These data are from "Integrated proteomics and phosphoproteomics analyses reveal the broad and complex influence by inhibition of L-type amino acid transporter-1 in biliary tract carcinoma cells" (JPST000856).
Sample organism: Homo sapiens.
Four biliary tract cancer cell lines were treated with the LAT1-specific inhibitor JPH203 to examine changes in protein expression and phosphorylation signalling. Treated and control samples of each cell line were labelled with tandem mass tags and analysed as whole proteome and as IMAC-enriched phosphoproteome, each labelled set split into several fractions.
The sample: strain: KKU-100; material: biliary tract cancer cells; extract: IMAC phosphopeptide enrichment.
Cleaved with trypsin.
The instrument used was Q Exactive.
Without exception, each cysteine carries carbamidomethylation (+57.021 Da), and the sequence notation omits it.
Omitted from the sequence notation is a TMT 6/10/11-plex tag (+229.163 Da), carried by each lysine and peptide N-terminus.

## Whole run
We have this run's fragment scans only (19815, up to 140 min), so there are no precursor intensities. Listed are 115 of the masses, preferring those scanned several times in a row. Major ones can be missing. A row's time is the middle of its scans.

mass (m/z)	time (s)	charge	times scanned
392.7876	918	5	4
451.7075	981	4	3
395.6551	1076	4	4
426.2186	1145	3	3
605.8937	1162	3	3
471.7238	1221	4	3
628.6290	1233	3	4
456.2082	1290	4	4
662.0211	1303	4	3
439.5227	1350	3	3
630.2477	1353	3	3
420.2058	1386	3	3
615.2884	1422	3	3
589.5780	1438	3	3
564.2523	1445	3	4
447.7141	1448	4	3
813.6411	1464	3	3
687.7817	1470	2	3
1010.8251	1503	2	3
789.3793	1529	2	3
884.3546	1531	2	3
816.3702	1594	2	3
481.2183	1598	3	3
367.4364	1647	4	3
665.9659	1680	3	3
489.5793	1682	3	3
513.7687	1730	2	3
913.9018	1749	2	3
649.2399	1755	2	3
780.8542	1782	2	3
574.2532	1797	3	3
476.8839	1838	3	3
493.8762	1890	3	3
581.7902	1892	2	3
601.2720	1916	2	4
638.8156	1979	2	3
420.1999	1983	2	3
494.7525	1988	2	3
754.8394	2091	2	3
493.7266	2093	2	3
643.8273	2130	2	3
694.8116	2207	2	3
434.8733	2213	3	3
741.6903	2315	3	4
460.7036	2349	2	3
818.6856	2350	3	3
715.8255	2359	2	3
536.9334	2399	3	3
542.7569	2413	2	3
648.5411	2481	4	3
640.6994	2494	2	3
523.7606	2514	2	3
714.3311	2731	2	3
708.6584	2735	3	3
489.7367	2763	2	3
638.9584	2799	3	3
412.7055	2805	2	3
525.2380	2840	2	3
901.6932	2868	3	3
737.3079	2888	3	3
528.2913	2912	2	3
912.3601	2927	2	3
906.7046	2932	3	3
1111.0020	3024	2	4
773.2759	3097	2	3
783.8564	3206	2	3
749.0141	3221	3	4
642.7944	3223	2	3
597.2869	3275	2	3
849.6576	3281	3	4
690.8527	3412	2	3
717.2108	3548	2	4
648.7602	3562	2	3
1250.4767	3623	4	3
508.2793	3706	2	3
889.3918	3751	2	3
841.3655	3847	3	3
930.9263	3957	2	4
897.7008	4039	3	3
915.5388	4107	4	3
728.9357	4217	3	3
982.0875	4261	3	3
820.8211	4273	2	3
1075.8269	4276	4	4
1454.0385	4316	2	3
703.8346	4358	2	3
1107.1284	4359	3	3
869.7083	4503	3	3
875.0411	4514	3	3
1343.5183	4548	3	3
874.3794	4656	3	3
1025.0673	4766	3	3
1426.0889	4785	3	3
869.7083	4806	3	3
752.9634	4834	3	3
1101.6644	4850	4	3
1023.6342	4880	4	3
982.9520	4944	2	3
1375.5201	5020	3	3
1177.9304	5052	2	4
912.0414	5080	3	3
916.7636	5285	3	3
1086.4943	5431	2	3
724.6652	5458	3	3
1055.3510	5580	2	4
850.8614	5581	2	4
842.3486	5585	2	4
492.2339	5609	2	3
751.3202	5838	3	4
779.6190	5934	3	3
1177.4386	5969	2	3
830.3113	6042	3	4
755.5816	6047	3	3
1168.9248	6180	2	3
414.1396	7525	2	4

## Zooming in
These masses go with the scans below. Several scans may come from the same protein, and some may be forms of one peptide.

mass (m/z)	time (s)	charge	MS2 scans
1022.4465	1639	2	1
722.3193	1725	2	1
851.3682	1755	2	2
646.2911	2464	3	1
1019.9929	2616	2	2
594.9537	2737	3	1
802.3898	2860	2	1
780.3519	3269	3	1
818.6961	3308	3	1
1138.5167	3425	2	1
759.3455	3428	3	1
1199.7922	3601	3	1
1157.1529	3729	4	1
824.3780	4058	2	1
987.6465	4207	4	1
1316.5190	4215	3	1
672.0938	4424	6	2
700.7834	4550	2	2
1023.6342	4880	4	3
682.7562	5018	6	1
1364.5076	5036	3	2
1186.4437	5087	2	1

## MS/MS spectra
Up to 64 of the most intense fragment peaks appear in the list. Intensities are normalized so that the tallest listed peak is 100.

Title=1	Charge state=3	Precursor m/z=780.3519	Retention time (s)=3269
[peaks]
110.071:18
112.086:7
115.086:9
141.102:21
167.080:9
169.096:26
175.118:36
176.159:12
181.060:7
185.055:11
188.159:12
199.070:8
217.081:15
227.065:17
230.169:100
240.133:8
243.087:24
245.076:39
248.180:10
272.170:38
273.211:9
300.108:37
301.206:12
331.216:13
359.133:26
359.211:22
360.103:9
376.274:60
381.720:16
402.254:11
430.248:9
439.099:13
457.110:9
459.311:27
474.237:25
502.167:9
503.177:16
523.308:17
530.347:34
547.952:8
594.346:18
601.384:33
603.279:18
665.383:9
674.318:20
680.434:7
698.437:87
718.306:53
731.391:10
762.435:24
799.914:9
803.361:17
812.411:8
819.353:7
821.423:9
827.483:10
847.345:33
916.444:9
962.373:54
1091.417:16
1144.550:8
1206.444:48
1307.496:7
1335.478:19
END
Possible sequences:
- EDEDEDEDEIEPAAM(+15.99)K, probability 99%
Source protein: Nucleolin (NCL, P19338)
Labelled peaks: 376.274 -> y1, 523.308 -> y2, 594.346 -> y3, 665.383 -> y4, 762.435 -> y5, 381.720 -> y5²⁺, 359.211 -> b1, 474.237 -> b2, 603.279 -> b3, 718.306 -> b4, 847.345 -> b5, 962.373 -> b6, 1091.417 -> b7, 1206.444 -> b8, 1335.478 -> b9, 459.311 -> y2-CH4SO, 530.347 -> y3-CH4SO, 601.384 -> y4-CH4SO, 698.437 -> y5-CH4SO, 827.483 -> y6-CH4SO, 331.216 -> a1, 819.353 -> a5, 1307.496 -> a9, 240.133 -> internal-PAA, 360.103 -> internal-DED, 230.169 -> cleaved tag

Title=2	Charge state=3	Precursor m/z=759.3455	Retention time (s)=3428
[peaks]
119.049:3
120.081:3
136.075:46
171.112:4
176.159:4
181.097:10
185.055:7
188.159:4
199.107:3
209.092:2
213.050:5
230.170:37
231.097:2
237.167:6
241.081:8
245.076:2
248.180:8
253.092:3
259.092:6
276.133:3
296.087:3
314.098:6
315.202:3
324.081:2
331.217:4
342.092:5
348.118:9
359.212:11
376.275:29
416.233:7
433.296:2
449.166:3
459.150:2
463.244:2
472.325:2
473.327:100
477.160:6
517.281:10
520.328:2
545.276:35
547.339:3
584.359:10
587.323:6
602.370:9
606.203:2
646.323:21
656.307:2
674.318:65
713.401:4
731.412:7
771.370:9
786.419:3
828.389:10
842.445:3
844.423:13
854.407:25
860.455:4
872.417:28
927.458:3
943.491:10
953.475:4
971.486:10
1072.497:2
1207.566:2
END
Possible sequences:
- EGEEPTVYS(+79.97)DEEEPK, probability 95%
- EGEEPTVY(+79.97)SDEEEPK, probability 5%
The peaks do not settle the modification site.
Source protein: Membrane-associated progesterone receptor component 1 (PGRMC1, O00264)
Labelled peaks (top candidate): 376.275 -> y1, 473.327 -> y2, 237.167 -> y2²⁺, 602.370 -> y3, 731.412 -> y4, 860.455 -> y5, 359.212 -> b1, 416.233 -> b2, 545.276 -> b3, 674.318 -> b4, 771.370 -> b5, 872.417 -> b6, 971.486 -> b7, 584.359 -> y3-H2O, 713.401 -> y4-H2O, 842.445 -> y5-H2O, 1207.566 -> y8-H3PO4, 656.307 -> b4-H2O, 854.407 -> b6-H2O, 953.475 -> b7-H2O, 331.217 -> a1, 517.281 -> a3, 646.323 -> a4, 844.423 -> a6, 943.491 -> a7, 171.112 -> internal-PT-CO, 181.097 -> internal-PT-H2O, 199.107 -> internal-PT, 231.097 -> internal-EE-CO, 241.081 -> internal-EE-H2O, 245.076 -> internal-DE, 259.092 -> internal-EE, 136.075 -> immonium Y, 230.170 -> cleaved tag

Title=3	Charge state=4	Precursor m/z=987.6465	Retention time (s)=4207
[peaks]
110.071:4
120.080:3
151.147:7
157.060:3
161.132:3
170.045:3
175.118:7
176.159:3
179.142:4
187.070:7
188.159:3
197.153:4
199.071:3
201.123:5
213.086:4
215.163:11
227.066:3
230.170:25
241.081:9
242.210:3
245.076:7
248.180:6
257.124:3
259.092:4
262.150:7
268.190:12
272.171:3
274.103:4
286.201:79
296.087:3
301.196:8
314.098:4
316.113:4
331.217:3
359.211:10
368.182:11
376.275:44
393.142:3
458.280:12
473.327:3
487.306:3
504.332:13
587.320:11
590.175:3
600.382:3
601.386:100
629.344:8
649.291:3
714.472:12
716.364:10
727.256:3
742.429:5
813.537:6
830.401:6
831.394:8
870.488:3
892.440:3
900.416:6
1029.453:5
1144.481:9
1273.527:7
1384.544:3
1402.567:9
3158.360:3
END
Possible sequences:
- EVEEDS(+79.97)EDEEM(+15.99)S(+79.97)EDEEDDSSGEEVVIPQK, probability 40%
- EVEEDS(+79.97)EDEEM(+15.99)SEDEEDDS(+79.97)SGEEVVIPQK, probability 30%
- EVEEDS(+79.97)EDEEM(+15.99)SEDEEDDSS(+79.97)GEEVVIPQK, probability 30%
The peaks do not settle the modification site.
Source protein: Nucleolin (NCL, P19338)
Labelled peaks (top candidate): 376.275 -> y1, 504.332 -> y2, 601.386 -> y3, 301.196 -> y3²⁺, 714.472 -> y4, 813.537 -> y5, 359.211 -> b1, 458.280 -> b2, 587.320 -> b3, 716.364 -> b4, 831.394 -> b5, 487.306 -> y2-NH3, 900.416 -> b6-H3PO4, 1029.453 -> b7-H3PO4, 1144.481 -> b8-H3PO4, 1273.527 -> b9-H3PO4, 1402.567 -> b10-H3PO4, 331.217 -> a1, 187.070 -> internal-GE, 227.066 -> internal-ED-H2O, 241.081 -> internal-EE-H2O, 245.076 -> internal-ED, 259.092 -> internal-EE, 274.103 -> internal-SGE, 316.113 -> internal-GEE, 230.170 -> cleaved tag

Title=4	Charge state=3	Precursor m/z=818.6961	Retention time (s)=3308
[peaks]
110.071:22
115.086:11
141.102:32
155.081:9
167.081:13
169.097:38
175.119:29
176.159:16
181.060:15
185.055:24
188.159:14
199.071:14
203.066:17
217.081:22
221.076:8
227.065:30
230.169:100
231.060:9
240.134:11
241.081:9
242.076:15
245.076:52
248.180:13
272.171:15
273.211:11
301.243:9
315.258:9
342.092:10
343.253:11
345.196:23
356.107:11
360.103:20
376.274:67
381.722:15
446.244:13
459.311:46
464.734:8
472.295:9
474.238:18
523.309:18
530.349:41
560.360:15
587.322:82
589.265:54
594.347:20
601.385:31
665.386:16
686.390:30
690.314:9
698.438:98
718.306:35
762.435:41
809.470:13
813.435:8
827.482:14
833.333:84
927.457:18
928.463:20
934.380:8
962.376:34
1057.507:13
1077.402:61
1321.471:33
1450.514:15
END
Compared with scan 1, this peptide measures about 115.03 Da heavier. The peaks in common include scan 1's y1, y2, y3, y4, y5 and y5²⁺. Moved by the same mass: scan 1's b1 to 474.238 (b2 here), b2 to 589.265 (b3 here), b3 to 718.306 (b4 here), b4 to 833.333 (b5 here), b5 to 962.376 (b6 here).
Possible sequences:
- DEDEDEDEDEIEPAAM(+15.99)K, probability 99%
Source protein: Nucleolin (NCL, P19338)
Labelled peaks: 376.274 -> y1, 523.309 -> y2, 594.347 -> y3, 665.386 -> y4, 762.435 -> y5, 381.722 -> y5²⁺, 446.244 -> y6²⁺, 345.196 -> b1, 474.238 -> b2, 589.265 -> b3, 718.306 -> b4, 833.333 -> b5, 962.376 -> b6, 1077.402 -> b7, 1321.471 -> b9, 1450.514 -> b10, 459.311 -> y2-CH4SO, 530.349 -> y3-CH4SO, 601.385 -> y4-CH4SO, 698.438 -> y5-CH4SO, 827.482 -> y6-CH4SO, 690.314 -> a4, 934.380 -> a6, 240.134 -> internal-PAA, 342.092 -> internal-DED-H2O, 360.103 -> internal-DED, 230.169 -> cleaved tag

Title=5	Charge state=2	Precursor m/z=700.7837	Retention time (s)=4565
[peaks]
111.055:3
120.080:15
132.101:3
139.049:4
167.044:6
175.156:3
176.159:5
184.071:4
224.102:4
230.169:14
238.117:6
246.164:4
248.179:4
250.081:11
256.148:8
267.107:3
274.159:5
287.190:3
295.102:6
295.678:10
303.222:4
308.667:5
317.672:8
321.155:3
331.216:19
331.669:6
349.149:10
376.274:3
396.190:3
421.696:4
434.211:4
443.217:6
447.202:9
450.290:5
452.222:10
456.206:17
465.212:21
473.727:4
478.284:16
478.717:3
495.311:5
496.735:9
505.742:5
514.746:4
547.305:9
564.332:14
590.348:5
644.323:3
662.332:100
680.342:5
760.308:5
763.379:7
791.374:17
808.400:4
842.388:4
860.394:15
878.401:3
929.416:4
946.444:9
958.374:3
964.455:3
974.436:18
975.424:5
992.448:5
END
Possible sequences:
- TFS(+79.97)DES(+79.97)NVL, probability 99%
Source protein: Phospholipid-transporting ATPase IG (ATP11C, Q8NB49)
Labelled peaks: 132.101 -> y1, 331.216 -> b1, 478.284 -> b2, 760.308 -> b4, 547.305 -> b3-H3PO4, 662.332 -> b4-H3PO4, 791.374 -> b5-H3PO4, 958.374 -> b6-H3PO4, 303.222 -> a1, 450.290 -> a2, 120.080 -> immonium F, 230.169 -> cleaved tag

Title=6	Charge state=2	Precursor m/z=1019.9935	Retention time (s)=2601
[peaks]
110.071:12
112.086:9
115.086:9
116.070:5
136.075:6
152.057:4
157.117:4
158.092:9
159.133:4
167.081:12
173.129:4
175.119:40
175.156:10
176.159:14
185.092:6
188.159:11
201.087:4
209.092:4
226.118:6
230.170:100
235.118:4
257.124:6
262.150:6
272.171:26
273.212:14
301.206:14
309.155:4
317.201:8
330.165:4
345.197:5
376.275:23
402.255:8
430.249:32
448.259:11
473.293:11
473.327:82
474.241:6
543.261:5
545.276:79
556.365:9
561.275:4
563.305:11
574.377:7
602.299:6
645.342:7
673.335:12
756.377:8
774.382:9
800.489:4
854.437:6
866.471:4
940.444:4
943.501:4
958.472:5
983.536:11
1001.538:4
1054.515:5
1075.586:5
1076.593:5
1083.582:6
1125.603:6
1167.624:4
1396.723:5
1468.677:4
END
Possible sequences:
- AEDGATPS(+79.97)PSNETPK, probability 45%
- AEDGATPSPS(+79.97)NETPK, probability 25%
- AEDGATPSPSNET(+79.97)PK, probability 20%
- AEDGAT(+79.97)PSPSNETPK, probability 10%
The peaks do not settle the modification site.
Source protein: Myristoylated alanine-rich C-kinase substrate (MARCKS, P29966)
Labelled peaks (top candidate): 376.275 -> y1, 473.327 -> y2, 574.377 -> y3, 1001.538 -> y7, 301.206 -> b1, 430.249 -> b2, 545.276 -> b3, 602.299 -> b4, 673.335 -> b5, 774.382 -> b6, 556.365 -> y3-H2O, 983.536 -> y7-H2O, 1167.624 -> y9-H3PO4, 1396.723 -> y12-H3PO4, 756.377 -> b6-H2O, 1468.677 -> b13-H3PO4, 273.212 -> a1, 402.255 -> a2, 645.342 -> a5, 167.081 -> internal-PS-H2O, 185.092 -> internal-PS, 230.170 -> cleaved tag

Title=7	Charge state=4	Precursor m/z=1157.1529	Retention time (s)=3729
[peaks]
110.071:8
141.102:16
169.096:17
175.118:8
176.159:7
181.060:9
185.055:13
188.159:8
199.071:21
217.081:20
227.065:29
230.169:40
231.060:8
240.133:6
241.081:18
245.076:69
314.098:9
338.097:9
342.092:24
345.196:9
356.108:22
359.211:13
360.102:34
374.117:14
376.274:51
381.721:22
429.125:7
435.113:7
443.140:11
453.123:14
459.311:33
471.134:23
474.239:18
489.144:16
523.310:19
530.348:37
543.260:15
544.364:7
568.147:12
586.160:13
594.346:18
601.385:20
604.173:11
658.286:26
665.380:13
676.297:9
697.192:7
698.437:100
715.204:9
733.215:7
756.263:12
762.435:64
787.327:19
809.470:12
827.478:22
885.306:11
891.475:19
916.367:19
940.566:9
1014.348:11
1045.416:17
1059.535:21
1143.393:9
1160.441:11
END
Relative to scan 4, the neutral mass is about 2171.52 Da heavier. Shared peaks include that scan's y1, y2, y3, y4, y5 and y5²⁺.
Possible sequences:
- EDS(+79.97)DEEEDDDS(+79.97)EEDEEDDEDEDEDEDEIEPAAM(+15.99)K, probability 90%
Source protein: Nucleolin (NCL, P19338)
Labelled peaks: 376.274 -> y1, 523.310 -> y2, 594.346 -> y3, 665.380 -> y4, 762.435 -> y5, 381.721 -> y5²⁺, 891.475 -> y6, 359.211 -> b1, 474.239 -> b2, 756.263 -> b4, 885.306 -> b5, 1014.348 -> b6, 1143.393 -> b7, 459.311 -> y2-CH4SO, 530.348 -> y3-CH4SO, 601.385 -> y4-CH4SO, 698.437 -> y5-CH4SO, 827.478 -> y6-CH4SO, 940.566 -> y7-CH4SO, 543.260 -> b3-H3PO4, 658.286 -> b4-H3PO4, 787.327 -> b5-H3PO4, 916.367 -> b6-H3PO4, 1045.416 -> b7-H3PO4, 1160.441 -> b8-H3PO4, 240.133 -> internal-PAA, 342.092 -> internal-EDD-H2O, 356.108 -> internal-DEE-H2O, 360.102 -> internal-EDD, 374.117 -> internal-DEE, 489.144 -> internal-EEDD, 230.169 -> cleaved tag

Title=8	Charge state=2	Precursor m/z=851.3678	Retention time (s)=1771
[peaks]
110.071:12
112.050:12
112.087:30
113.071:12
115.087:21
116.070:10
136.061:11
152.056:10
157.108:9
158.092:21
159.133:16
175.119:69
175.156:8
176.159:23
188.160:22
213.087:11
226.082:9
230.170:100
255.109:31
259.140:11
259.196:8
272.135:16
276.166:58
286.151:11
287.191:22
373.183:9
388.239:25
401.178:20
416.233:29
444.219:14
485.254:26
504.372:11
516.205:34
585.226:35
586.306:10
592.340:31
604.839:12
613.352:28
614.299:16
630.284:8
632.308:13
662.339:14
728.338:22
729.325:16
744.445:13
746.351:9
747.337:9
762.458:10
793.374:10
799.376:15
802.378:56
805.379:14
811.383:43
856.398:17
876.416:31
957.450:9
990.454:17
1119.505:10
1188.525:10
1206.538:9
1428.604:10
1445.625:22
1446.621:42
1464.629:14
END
Possible sequences:
- GES(+79.97)ENAGTNQETR, probability 99%
Source protein: Serine/arginine-rich splicing factor 4 (SRSF4, Q08170)
Labelled peaks: 175.119 -> y1, 276.166 -> y2, 805.379 -> y7, 876.416 -> y8, 990.454 -> y9, 1119.505 -> y10, 287.191 -> b1, 416.233 -> b2, 157.108 -> y1-H2O, 158.092 -> y1-NH3, 259.140 -> y2-NH3, 630.284 -> y5-NH3, 1188.525 -> y11-H3PO4, 485.254 -> b3-H3PO4, 614.299 -> b4-H3PO4, 728.338 -> b5-H3PO4, 799.376 -> b6-H3PO4, 856.398 -> b7-H3PO4, 957.450 -> b8-H3PO4, 259.196 -> a1, 388.239 -> a2, 802.378 -> precursor-H3PO4²⁺, 401.178 -> internal-GTNQ, 112.087 -> immonium R-NH3, 230.170 -> cleaved tag

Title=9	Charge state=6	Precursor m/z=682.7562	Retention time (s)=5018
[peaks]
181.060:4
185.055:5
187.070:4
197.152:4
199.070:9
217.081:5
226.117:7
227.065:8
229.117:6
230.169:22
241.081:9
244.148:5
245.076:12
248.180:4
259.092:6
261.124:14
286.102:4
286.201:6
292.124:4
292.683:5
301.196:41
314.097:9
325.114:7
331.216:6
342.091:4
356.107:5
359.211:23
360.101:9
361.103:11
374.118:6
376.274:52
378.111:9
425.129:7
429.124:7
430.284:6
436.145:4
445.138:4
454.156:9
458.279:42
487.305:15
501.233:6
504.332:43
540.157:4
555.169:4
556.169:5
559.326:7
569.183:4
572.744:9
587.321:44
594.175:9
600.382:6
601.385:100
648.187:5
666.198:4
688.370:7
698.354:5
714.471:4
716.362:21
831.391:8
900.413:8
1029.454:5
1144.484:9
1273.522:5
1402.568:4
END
Possible sequences:
- EVEEDS(+79.97)EDEEMS(+79.97)EDEEDDS(+79.97)S(+79.97)GEEVVIPQK, probability 98%
Source protein: Nucleolin (NCL, P19338)
Labelled peaks: 376.274 -> y1, 504.332 -> y2, 601.385 -> y3, 301.196 -> y3²⁺, 714.471 -> y4, 359.211 -> b1, 458.279 -> b2, 587.321 -> b3, 716.362 -> b4, 831.391 -> b5, 487.305 -> y2-NH3, 292.683 -> y3-NH3²⁺, 698.354 -> b4-H2O, 900.413 -> b6-H3PO4, 1029.454 -> b7-H3PO4, 1144.484 -> b8-H3PO4, 1273.522 -> b9-H3PO4, 1402.568 -> b10-H3PO4, 331.216 -> a1, 430.284 -> a2, 559.326 -> a3, 688.370 -> a4, 187.070 -> internal-GE, 217.081 -> internal-ED-CO, 226.117 -> internal-PQ, 227.065 -> internal-ED-H2O, 229.117 -> internal-VE, 241.081 -> internal-EE-H2O, 245.076 -> internal-ED, 259.092 -> internal-EE, 342.091 -> internal-EDD-H2O, 356.107 -> internal-EED-H2O, 360.101 -> internal-EDD, 374.118 -> internal-EED, 230.169 -> cleaved tag

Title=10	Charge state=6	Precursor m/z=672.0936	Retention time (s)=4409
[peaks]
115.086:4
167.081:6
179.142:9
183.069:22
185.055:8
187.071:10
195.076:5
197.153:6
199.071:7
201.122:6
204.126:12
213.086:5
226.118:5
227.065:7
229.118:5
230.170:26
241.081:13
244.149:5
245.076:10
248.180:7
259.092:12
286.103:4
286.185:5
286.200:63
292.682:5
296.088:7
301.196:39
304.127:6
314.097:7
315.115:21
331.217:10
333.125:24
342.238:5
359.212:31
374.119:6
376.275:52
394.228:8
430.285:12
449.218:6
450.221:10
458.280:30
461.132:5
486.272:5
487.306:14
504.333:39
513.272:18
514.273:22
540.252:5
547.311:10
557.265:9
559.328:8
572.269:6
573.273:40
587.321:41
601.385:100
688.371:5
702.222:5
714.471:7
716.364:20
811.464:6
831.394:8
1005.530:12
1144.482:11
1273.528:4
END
Possible sequences:
- EVEEDS(+79.97)EDEEM(+15.99)S(+79.97)EDEEDDS(+79.97)SGEEVVIPQK, probability 30%
- EVEEDS(+79.97)EDEEM(+15.99)S(+79.97)EDEEDDSS(+79.97)GEEVVIPQK, probability 30%
- EVEEDS(+79.97)EDEEM(+15.99)SEDEEDDS(+79.97)S(+79.97)GEEVVIPQK, probability 25%
The peaks do not settle the modification site.
Source protein: Nucleolin (NCL, P19338)
Labelled peaks (top candidate): 376.275 -> y1, 504.333 -> y2, 601.385 -> y3, 301.196 -> y3²⁺, 714.471 -> y4, 359.212 -> b1, 458.280 -> b2, 587.321 -> b3, 716.364 -> b4, 831.394 -> b5, 487.306 -> y2-NH3, 292.682 -> y3-NH3²⁺, 1144.482 -> b8-H3PO4, 1273.528 -> b9-H3PO4, 331.217 -> a1, 430.285 -> a2, 559.328 -> a3, 688.371 -> a4, 187.071 -> internal-GE, 201.122 -> internal-VE-CO, 226.118 -> internal-PQ, 227.065 -> internal-ED-H2O, 229.118 -> internal-VE, 241.081 -> internal-EE-H2O, 245.076 -> internal-ED, 259.092 -> internal-EE, 374.119 -> internal-EED, 230.170 -> cleaved tag

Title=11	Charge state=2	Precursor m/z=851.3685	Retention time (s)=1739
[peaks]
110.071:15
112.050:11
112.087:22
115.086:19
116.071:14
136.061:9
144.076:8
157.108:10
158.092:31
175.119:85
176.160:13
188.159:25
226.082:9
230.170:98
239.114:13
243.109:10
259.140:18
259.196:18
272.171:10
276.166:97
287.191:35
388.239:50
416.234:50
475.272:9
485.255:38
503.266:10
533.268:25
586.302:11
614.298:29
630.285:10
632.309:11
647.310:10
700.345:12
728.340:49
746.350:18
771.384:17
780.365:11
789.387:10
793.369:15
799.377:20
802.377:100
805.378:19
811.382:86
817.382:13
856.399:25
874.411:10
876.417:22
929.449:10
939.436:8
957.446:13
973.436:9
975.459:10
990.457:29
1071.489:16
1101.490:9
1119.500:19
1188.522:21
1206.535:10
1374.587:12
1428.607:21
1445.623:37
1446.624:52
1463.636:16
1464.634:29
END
Same precursor as scan 8. The peaks in common include that scan's b1, b2, y1, y2, y7, y8, y9 and y10.
Possible sequences:
- GES(+79.97)ENAGTNQETR, probability 99%
Source protein: Serine/arginine-rich splicing factor 4 (SRSF4, Q08170)
Labelled peaks: 175.119 -> y1, 276.166 -> y2, 533.268 -> y4, 647.310 -> y5, 805.378 -> y7, 876.417 -> y8, 990.457 -> y9, 1119.500 -> y10, 287.191 -> b1, 416.234 -> b2, 157.108 -> y1-H2O, 158.092 -> y1-NH3, 259.140 -> y2-NH3, 630.285 -> y5-NH3, 973.436 -> y9-NH3, 1101.490 -> y10-H2O, 1188.522 -> y11-H3PO4, 485.255 -> b3-H3PO4, 614.298 -> b4-H3PO4, 728.340 -> b5-H3PO4, 799.377 -> b6-H3PO4, 856.399 -> b7-H3PO4, 957.446 -> b8-H3PO4, 1071.489 -> b9-H3PO4, 259.196 -> a1, 388.239 -> a2, 802.377 -> precursor-H3PO4²⁺, 243.109 -> internal-NQ, 112.087 -> immonium R-NH3, 230.170 -> cleaved tag

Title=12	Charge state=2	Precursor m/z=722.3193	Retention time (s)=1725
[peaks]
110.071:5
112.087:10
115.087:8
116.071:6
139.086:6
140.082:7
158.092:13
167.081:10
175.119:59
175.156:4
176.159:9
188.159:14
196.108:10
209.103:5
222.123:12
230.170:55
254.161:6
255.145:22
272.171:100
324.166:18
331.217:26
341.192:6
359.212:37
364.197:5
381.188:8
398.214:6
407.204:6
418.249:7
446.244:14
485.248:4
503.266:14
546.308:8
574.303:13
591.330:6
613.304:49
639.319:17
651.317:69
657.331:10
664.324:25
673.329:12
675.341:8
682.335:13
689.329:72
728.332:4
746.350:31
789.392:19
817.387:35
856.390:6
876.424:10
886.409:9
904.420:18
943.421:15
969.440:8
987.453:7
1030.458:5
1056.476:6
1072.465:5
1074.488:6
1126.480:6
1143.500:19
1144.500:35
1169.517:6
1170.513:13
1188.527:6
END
Possible sequences:
- ESGADGASTS(+79.97)PR, probability 98%
Source protein: Transcriptional adapter 3 (TADA3, O75528)
Labelled peaks: 175.119 -> y1, 272.171 -> y2, 359.212 -> b1, 446.244 -> b2, 503.266 -> b3, 574.303 -> b4, 689.329 -> b5, 746.350 -> b6, 817.387 -> b7, 904.420 -> b8, 158.092 -> y1-NH3, 254.161 -> y2-H2O, 255.145 -> y2-NH3, 341.192 -> y3-H3PO4, 657.331 -> y7-H3PO4, 886.409 -> b8-H2O, 987.453 -> b9-H2O, 1074.488 -> b10-H3PO4, 331.217 -> a1, 418.249 -> a2, 546.308 -> a4, 789.392 -> a7, 876.424 -> a8, 673.329 -> precursor-H3PO4²⁺, 112.087 -> immonium R-NH3, 230.170 -> cleaved tag

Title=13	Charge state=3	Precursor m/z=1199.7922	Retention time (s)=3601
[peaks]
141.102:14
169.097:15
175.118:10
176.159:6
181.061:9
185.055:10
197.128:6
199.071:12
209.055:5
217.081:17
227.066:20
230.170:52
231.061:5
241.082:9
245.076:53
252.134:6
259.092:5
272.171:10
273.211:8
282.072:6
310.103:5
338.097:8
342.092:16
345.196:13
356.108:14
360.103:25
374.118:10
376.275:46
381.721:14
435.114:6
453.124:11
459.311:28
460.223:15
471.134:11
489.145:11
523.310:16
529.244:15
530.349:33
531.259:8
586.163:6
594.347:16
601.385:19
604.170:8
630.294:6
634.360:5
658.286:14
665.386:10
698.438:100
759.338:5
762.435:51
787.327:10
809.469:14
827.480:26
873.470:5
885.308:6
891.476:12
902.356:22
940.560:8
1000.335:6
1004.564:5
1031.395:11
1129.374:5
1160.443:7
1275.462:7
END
Relative to scan 7, the neutral mass is about 1028.23 Da lighter. Recurring here: that scan's y1, y2, y3, y4, y5, y5²⁺ and y6.
Possible sequences:
- DDS(+79.97)EEDEEDDEDEDEDEDEIEPAAM(+15.99)K, probability 99%
Source protein: Nucleolin (NCL, P19338)
Labelled peaks: 376.275 -> y1, 523.310 -> y2, 594.347 -> y3, 665.386 -> y4, 762.435 -> y5, 381.721 -> y5²⁺, 891.476 -> y6, 1004.564 -> y7, 345.196 -> b1, 460.223 -> b2, 885.308 -> b5, 1000.335 -> b6, 1129.374 -> b7, 459.311 -> y2-CH4SO, 530.349 -> y3-CH4SO, 601.385 -> y4-CH4SO, 698.438 -> y5-CH4SO, 827.480 -> y6-CH4SO, 873.470 -> y6-H2O, 940.560 -> y7-CH4SO, 529.244 -> b3-H3PO4, 658.286 -> b4-H3PO4, 787.327 -> b5-H3PO4, 902.356 -> b6-H3PO4, 1031.395 -> b7-H3PO4, 1160.443 -> b8-H3PO4, 1275.462 -> b9-H3PO4, 342.092 -> internal-EDD-H2O, 356.108 -> internal-EED-H2O, 360.103 -> internal-EDD, 374.118 -> internal-EED, 489.145 -> internal-DEED, 230.170 -> cleaved tag

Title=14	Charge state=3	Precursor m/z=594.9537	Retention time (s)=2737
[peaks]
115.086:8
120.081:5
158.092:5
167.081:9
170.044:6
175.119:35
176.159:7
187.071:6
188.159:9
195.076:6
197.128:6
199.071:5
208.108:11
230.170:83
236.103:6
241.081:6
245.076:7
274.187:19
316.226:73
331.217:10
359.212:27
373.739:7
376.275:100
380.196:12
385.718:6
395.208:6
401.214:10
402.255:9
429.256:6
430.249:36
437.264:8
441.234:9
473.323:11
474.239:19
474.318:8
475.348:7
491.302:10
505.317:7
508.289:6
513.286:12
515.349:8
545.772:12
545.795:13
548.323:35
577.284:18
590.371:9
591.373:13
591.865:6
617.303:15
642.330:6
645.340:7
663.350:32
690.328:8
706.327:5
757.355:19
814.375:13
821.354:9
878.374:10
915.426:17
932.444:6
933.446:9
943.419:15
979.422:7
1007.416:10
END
Possible sequences:
- EAM(+15.99)EDGEIDGN(+0.98)K, probability 99%
Source protein: Nucleolin (NCL, P19338)
Labelled peaks: 376.275 -> y1, 491.302 -> y2, 548.323 -> y3, 663.350 -> y4, 359.212 -> b1, 430.249 -> b2, 577.284 -> b3, 706.327 -> b4, 821.354 -> b5, 878.374 -> b6, 1007.416 -> b7, 645.340 -> y4-H2O, 513.286 -> b3-CH4SO, 642.330 -> b4-CH4SO, 757.355 -> b5-CH4SO, 814.375 -> b6-CH4SO, 943.419 -> b7-CH4SO, 331.217 -> a1, 402.255 -> a2, 979.422 -> a7, 230.170 -> cleaved tag

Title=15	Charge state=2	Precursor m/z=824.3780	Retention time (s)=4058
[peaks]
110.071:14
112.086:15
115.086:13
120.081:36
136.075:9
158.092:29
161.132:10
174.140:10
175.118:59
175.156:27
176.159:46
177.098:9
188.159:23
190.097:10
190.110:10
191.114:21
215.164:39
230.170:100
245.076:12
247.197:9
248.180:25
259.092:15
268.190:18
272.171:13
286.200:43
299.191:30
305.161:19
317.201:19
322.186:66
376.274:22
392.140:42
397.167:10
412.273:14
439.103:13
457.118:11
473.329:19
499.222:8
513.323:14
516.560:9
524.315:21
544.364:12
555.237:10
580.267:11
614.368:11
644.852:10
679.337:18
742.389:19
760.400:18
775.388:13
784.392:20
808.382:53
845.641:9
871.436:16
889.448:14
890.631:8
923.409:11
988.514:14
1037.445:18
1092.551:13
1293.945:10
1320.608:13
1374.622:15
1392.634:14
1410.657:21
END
Possible sequences:
- S(+79.97)LTNDEVEEFR, probability 85%
- SLT(+79.97)NDEVEEFR, probability 15%
The peaks do not settle the modification site.
Source protein: Probable ATP-dependent RNA helicase DDX10 (DDX10, Q13206)
Labelled peaks (top candidate): 175.118 -> y1, 322.186 -> y2, 580.267 -> y4, 679.337 -> y5, 808.382 -> y6, 923.409 -> y7, 1037.445 -> y8, 397.167 -> b1, 158.092 -> y1-NH3, 305.161 -> y2-NH3, 412.273 -> b2-H3PO4, 513.323 -> b3-H3PO4, 742.389 -> b5-H3PO4, 871.436 -> b6-H3PO4, 775.388 -> precursor-H3PO4²⁺, 112.086 -> immonium R-NH3, 120.081 -> immonium F, 230.170 -> cleaved tag

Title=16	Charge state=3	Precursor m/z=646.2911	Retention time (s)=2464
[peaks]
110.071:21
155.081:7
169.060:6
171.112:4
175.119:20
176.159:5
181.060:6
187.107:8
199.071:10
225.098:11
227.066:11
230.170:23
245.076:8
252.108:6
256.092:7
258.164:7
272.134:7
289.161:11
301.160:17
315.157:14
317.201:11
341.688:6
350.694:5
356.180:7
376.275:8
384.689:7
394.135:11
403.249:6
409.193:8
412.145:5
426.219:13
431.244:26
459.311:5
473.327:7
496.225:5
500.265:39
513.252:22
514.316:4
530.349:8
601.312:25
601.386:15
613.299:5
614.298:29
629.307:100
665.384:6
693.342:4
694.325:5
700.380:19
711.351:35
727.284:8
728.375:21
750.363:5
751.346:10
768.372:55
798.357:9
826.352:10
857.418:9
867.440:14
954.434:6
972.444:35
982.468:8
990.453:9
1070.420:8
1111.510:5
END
Possible sequences:
- SNS(+79.97)EVEDVGPTSHNR, probability 99%
Source protein: Probable ATP-dependent RNA helicase DDX10 (DDX10, Q13206)
Labelled peaks: 175.119 -> y1, 289.161 -> y2, 426.219 -> y3, 513.252 -> y4, 614.298 -> y5, 711.351 -> y6, 356.180 -> y6²⁺, 768.372 -> y7, 384.689 -> y7²⁺, 867.440 -> y8, 982.468 -> y9, 1111.510 -> y10, 317.201 -> b1, 431.244 -> b2, 727.284 -> b4, 826.352 -> b5, 1070.420 -> b7, 272.134 -> y2-NH3, 409.193 -> y3-NH3, 496.225 -> y4-NH3, 693.342 -> y6-H2O, 694.325 -> y6-NH3, 750.363 -> y7-H2O, 751.346 -> y7-NH3, 500.265 -> b3-H3PO4, 629.307 -> b4-H3PO4, 728.375 -> b5-H3PO4, 857.418 -> b6-H3PO4, 972.444 -> b7-H3PO4, 403.249 -> a2, 798.357 -> a5, 155.081 -> internal-GP, 225.098 -> internal-SH, 227.066 -> internal-ED-H2O, 245.076 -> internal-ED, 252.108 -> internal-HN, 110.071 -> immonium H, 230.170 -> cleaved tag

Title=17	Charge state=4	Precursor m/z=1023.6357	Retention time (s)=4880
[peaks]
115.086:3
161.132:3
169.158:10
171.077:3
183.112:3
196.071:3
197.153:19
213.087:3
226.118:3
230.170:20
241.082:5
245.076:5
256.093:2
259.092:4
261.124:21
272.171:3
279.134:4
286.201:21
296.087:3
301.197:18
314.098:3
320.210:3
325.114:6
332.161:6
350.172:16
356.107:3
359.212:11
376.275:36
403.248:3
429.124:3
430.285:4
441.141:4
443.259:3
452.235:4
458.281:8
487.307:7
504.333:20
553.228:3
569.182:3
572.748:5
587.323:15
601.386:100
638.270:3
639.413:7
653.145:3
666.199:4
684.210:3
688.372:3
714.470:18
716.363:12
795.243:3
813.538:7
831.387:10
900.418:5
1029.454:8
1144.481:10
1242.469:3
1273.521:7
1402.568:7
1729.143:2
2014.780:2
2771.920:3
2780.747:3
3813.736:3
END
Same neutral mass as scan 9, at another charge, but 2 min earlier. Recurring here: scan 9's b3, b4, b5, y1, y2, y3, y3²⁺ and y4.
Possible sequences:
- EVEEDS(+79.97)EDEEMS(+79.97)EDEEDDS(+79.97)S(+79.97)GEEVVIPQK, probability 98%
Source protein: Nucleolin (NCL, P19338)
Labelled peaks: 376.275 -> y1, 504.333 -> y2, 601.386 -> y3, 301.197 -> y3²⁺, 714.470 -> y4, 813.538 -> y5, 359.212 -> b1, 458.281 -> b2, 587.323 -> b3, 716.363 -> b4, 831.387 -> b5, 1242.469 -> b8, 487.307 -> y2-NH3, 900.418 -> b6-H3PO4, 1029.454 -> b7-H3PO4, 1144.481 -> b8-H3PO4, 1273.521 -> b9-H3PO4, 1402.568 -> b10-H3PO4, 430.285 -> a2, 688.372 -> a4, 226.118 -> internal-PQ, 241.082 -> internal-EE-H2O, 245.076 -> internal-ED, 259.092 -> internal-EE, 230.170 -> cleaved tag

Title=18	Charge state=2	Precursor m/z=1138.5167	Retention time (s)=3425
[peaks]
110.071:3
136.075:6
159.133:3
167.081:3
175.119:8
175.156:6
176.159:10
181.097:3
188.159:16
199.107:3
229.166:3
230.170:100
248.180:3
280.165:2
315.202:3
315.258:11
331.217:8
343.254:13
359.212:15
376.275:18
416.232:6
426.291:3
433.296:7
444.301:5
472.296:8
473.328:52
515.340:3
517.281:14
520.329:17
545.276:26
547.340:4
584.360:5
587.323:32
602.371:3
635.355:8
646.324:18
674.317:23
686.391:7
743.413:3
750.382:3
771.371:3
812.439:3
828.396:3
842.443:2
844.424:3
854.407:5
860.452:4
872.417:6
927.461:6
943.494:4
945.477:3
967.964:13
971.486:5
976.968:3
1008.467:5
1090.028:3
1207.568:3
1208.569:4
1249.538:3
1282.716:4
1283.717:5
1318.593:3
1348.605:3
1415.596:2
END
The same neutral mass as scan 2, in a different charge state and at about the same time. Shared peaks include scan 2's b4, b5, b6, b7, y1, y2, y3 and y5.
Possible sequences:
- EGEEPTVYS(+79.97)DEEEPK, probability 98%
Source protein: Membrane-associated progesterone receptor component 1 (PGRMC1, O00264)
Labelled peaks: 376.275 -> y1, 473.328 -> y2, 602.371 -> y3, 860.452 -> y5, 359.212 -> b1, 416.232 -> b2, 545.276 -> b3, 674.317 -> b4, 771.371 -> b5, 872.417 -> b6, 971.486 -> b7, 584.360 -> y3-H2O, 842.443 -> y5-H2O, 1207.568 -> y8-H3PO4, 854.407 -> b6-H2O, 1318.593 -> b10-H3PO4, 331.217 -> a1, 517.281 -> a3, 646.324 -> a4, 844.424 -> a6, 943.494 -> a7, 136.075 -> immonium Y, 230.170 -> cleaved tag, 1208.569 -> y8-H3PO4+i

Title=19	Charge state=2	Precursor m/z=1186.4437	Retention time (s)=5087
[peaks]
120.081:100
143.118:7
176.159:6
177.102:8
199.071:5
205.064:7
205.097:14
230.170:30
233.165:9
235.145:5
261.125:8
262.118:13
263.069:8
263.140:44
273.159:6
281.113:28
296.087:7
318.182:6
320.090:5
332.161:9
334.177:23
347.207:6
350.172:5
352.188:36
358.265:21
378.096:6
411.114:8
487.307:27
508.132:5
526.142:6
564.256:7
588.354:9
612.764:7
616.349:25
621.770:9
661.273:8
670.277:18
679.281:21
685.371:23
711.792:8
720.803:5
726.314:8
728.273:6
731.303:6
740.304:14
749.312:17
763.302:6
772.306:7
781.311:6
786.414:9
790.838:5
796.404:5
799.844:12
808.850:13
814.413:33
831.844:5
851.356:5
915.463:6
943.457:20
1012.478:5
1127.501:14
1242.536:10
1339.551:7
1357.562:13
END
Possible sequences: unassigned

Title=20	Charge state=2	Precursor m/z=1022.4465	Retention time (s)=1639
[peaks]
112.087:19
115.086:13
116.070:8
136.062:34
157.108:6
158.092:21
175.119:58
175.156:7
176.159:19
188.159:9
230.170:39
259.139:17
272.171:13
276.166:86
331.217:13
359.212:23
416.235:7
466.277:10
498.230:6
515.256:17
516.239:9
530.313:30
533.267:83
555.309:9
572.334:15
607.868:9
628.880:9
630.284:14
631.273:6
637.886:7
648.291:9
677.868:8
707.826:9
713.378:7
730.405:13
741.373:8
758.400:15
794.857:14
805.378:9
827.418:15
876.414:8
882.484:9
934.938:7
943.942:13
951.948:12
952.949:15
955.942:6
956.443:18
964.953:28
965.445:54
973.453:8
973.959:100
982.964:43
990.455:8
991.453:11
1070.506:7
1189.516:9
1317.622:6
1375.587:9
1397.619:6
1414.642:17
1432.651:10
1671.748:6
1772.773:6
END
Compared with scan 11, the neutral mass is about 342.16 Da heavier. Recurring here: scan 11's y1, y2, y4, y7, y8 and y9. Shifted by that mass: scan 11's b2 to 758.400 (b5 here).
Possible sequences:
- EGRGES(+79.97)ENAGTNQETR, probability 99%
Source protein: Serine/arginine-rich splicing factor 4 (SRSF4, Q08170)
Labelled peaks: 175.119 -> y1, 276.166 -> y2, 533.267 -> y4, 805.378 -> y7, 876.414 -> y8, 990.455 -> y9, 359.212 -> b1, 416.235 -> b2, 572.334 -> b3, 758.400 -> b5, 157.108 -> y1-H2O, 158.092 -> y1-NH3, 259.139 -> y2-NH3, 515.256 -> y4-H2O, 516.239 -> y4-NH3, 630.284 -> y5-NH3, 555.309 -> b3-NH3, 741.373 -> b5-NH3, 827.418 -> b6-H3PO4, 1070.506 -> b8-H3PO4, 331.217 -> a1, 730.405 -> a5, 973.453 -> precursor-H3PO4²⁺, 112.087 -> immonium R-NH3, 230.170 -> cleaved tag

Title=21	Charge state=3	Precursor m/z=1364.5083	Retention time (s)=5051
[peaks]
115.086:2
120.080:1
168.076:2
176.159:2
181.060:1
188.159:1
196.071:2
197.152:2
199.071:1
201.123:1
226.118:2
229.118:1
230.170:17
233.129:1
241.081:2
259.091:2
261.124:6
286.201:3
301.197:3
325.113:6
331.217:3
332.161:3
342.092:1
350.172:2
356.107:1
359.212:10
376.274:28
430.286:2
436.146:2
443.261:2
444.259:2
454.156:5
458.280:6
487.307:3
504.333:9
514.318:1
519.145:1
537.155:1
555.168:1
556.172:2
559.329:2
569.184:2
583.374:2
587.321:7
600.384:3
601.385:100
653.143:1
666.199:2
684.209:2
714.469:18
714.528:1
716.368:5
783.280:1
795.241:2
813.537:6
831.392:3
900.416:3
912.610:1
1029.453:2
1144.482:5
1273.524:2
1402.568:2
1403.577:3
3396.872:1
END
The same neutral mass as scan 9, in a different charge state. Shared peaks include scan 9's b3, b4, b5, y1, y2, y3, y3²⁺ and y4.
Possible sequences:
- EVEEDS(+79.97)EDEEMS(+79.97)EDEEDDS(+79.97)S(+79.97)GEEVVIPQK, probability 98%
Source protein: Nucleolin (NCL, P19338)
Labelled peaks: 376.274 -> y1, 504.333 -> y2, 601.385 -> y3, 301.197 -> y3²⁺, 714.469 -> y4, 813.537 -> y5, 912.610 -> y6, 359.212 -> b1, 458.280 -> b2, 587.321 -> b3, 716.368 -> b4, 831.392 -> b5, 487.307 -> y2-NH3, 583.374 -> y3-H2O, 900.416 -> b6-H3PO4, 1029.453 -> b7-H3PO4, 1144.482 -> b8-H3PO4, 1273.524 -> b9-H3PO4, 1402.568 -> b10-H3PO4, 331.217 -> a1, 430.286 -> a2, 559.329 -> a3, 201.123 -> internal-VE-CO, 226.118 -> internal-PQ, 229.118 -> internal-VE, 241.081 -> internal-EE-H2O, 259.091 -> internal-EE, 230.170 -> cleaved tag

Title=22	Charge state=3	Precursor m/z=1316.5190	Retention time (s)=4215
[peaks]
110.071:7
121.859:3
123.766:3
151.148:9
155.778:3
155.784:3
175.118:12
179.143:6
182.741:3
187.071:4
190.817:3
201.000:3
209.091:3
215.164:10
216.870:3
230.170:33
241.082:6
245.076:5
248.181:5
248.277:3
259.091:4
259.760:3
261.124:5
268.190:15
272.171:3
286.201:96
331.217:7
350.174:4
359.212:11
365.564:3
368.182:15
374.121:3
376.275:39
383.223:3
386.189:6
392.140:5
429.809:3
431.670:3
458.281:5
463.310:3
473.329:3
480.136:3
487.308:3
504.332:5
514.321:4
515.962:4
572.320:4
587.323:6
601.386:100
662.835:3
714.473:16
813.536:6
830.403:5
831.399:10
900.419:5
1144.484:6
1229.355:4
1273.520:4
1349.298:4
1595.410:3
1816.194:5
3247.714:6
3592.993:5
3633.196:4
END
Possible sequences:
- EVEEDS(+79.97)EDEEM(+15.99)SEDEEDDS(+79.97)SGEEVVIPQK, probability 35%
- EVEEDS(+79.97)EDEEM(+15.99)SEDEEDDSS(+79.97)GEEVVIPQK, probability 30%
- EVEEDS(+79.97)EDEEM(+15.99)S(+79.97)EDEEDDSSGEEVVIPQK, probability 25%
The peaks do not settle the modification site.
Source protein: Nucleolin (NCL, P19338)
Labelled peaks (top candidate): 376.275 -> y1, 504.332 -> y2, 601.386 -> y3, 714.473 -> y4, 813.536 -> y5, 359.212 -> b1, 458.281 -> b2, 587.323 -> b3, 831.399 -> b5, 487.308 -> y2-NH3, 900.419 -> b6-H3PO4, 1144.484 -> b8-H3PO4, 1273.520 -> b9-H3PO4, 331.217 -> a1, 374.121 -> internal-EED, 230.170 -> cleaved tag

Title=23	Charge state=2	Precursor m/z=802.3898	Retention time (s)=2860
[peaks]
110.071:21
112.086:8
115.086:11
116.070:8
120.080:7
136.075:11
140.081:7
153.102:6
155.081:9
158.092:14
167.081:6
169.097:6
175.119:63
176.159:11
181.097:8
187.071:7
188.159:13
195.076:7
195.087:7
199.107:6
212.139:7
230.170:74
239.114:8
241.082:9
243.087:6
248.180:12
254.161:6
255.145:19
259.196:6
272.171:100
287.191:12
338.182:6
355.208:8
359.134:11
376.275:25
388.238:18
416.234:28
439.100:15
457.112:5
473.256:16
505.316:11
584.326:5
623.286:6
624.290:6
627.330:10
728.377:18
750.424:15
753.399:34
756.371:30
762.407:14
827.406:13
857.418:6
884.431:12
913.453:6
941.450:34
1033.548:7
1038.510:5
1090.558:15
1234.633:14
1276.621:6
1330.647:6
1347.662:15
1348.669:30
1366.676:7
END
Possible sequences:
- GEGPGEAGGPLT(+79.97)PR, probability 99%
Source protein: ETS domain-containing transcription factor ERF (ERF, P50548)
Labelled peaks: 175.119 -> y1, 272.171 -> y2, 287.191 -> b1, 416.234 -> b2, 473.256 -> b3, 627.330 -> b5, 756.371 -> b6, 827.406 -> b7, 884.431 -> b8, 941.450 -> b9, 1038.510 -> b10, 158.092 -> y1-NH3, 254.161 -> y2-H2O, 255.145 -> y2-NH3, 355.208 -> y3-H3PO4, 750.424 -> y8-H3PO4, 1033.548 -> y11-H3PO4, 1090.558 -> y12-H3PO4, 1234.633 -> b12-H3PO4, 259.196 -> a1, 388.238 -> a2, 728.377 -> a6, 913.453 -> a9, 753.399 -> precursor-H3PO4²⁺, 155.081 -> internal-GP, 187.071 -> internal-EG, 112.086 -> immonium R-NH3, 230.170 -> cleaved tag

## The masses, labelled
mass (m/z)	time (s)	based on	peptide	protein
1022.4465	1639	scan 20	EGRGES(+79.97)ENAGTNQETR	SRSF4
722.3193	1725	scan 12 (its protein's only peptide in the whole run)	ESGADGASTS(+79.97)PR	TADA3 (rests on one peptide)
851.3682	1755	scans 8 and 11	GES(+79.97)ENAGTNQETR	SRSF4
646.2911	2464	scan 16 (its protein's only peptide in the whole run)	SNS(+79.97)EVEDVGPTSHNR	DDX10 (rests on one peptide)
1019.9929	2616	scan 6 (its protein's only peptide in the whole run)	AEDGATPS(+79.97)PSNETPK (site uncertain)	MARCKS (rests on one peptide)
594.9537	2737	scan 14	EAM(+15.99)EDGEIDGN(+0.98)K	NCL
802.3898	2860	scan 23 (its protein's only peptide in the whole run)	GEGPGEAGGPLT(+79.97)PR	ERF (rests on one peptide)
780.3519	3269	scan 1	EDEDEDEDEIEPAAM(+15.99)K	NCL
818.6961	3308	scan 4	DEDEDEDEDEIEPAAM(+15.99)K	NCL
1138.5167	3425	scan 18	EGEEPTVYS(+79.97)DEEEPK	PGRMC1
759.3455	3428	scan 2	EGEEPTVYS(+79.97)DEEEPK (site uncertain)	PGRMC1
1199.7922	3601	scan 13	DDS(+79.97)EEDEEDDEDEDEDEDEIEPAAM(+15.99)K	NCL
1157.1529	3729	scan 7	EDS(+79.97)DEEEDDDS(+79.97)EEDEEDDEDEDEDEDEIEPAAM(+15.99)K	NCL
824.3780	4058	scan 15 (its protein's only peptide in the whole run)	S(+79.97)LTNDEVEEFR (site uncertain)	DDX10 (rests on one peptide)
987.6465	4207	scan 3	EVEEDS(+79.97)EDEEM(+15.99)S(+79.97)EDEEDDSSGEEVVIPQK (site uncertain)	NCL
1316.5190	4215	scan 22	EVEEDS(+79.97)EDEEM(+15.99)SEDEEDDS(+79.97)SGEEVVIPQK (site uncertain)	NCL
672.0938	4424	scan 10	EVEEDS(+79.97)EDEEM(+15.99)S(+79.97)EDEEDDS(+79.97)SGEEVVIPQK (site uncertain)	NCL
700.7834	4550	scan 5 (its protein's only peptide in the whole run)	TFS(+79.97)DES(+79.97)NVL	ATP11C (rests on one peptide)
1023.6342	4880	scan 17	EVEEDS(+79.97)EDEEMS(+79.97)EDEEDDS(+79.97)S(+79.97)GEEVVIPQK	NCL
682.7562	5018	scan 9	EVEEDS(+79.97)EDEEMS(+79.97)EDEEDDS(+79.97)S(+79.97)GEEVVIPQK	NCL
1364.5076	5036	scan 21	EVEEDS(+79.97)EDEEMS(+79.97)EDEEDDS(+79.97)S(+79.97)GEEVVIPQK	NCL
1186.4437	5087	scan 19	unknown	-

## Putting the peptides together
- Scans 1, 3, 4, 7, 9, 10, 13, 14, 17, 21 and 22: 6 peptides of Nucleolin (NCL, P19338). These scans cover residues 23-51, 143-176 and 628-639 of its 710 residues.
- Scans 8, 11 and 20: 2 peptides of Serine/arginine-rich splicing factor 4 (SRSF4, Q08170). These scans cover residues 426-441 of its 494 residues.
- Scans 15 and 16: 2 peptides of Probable ATP-dependent RNA helicase DDX10 (DDX10, Q13206). These scans cover residues 539-549 and 829-843 of its 875 residues.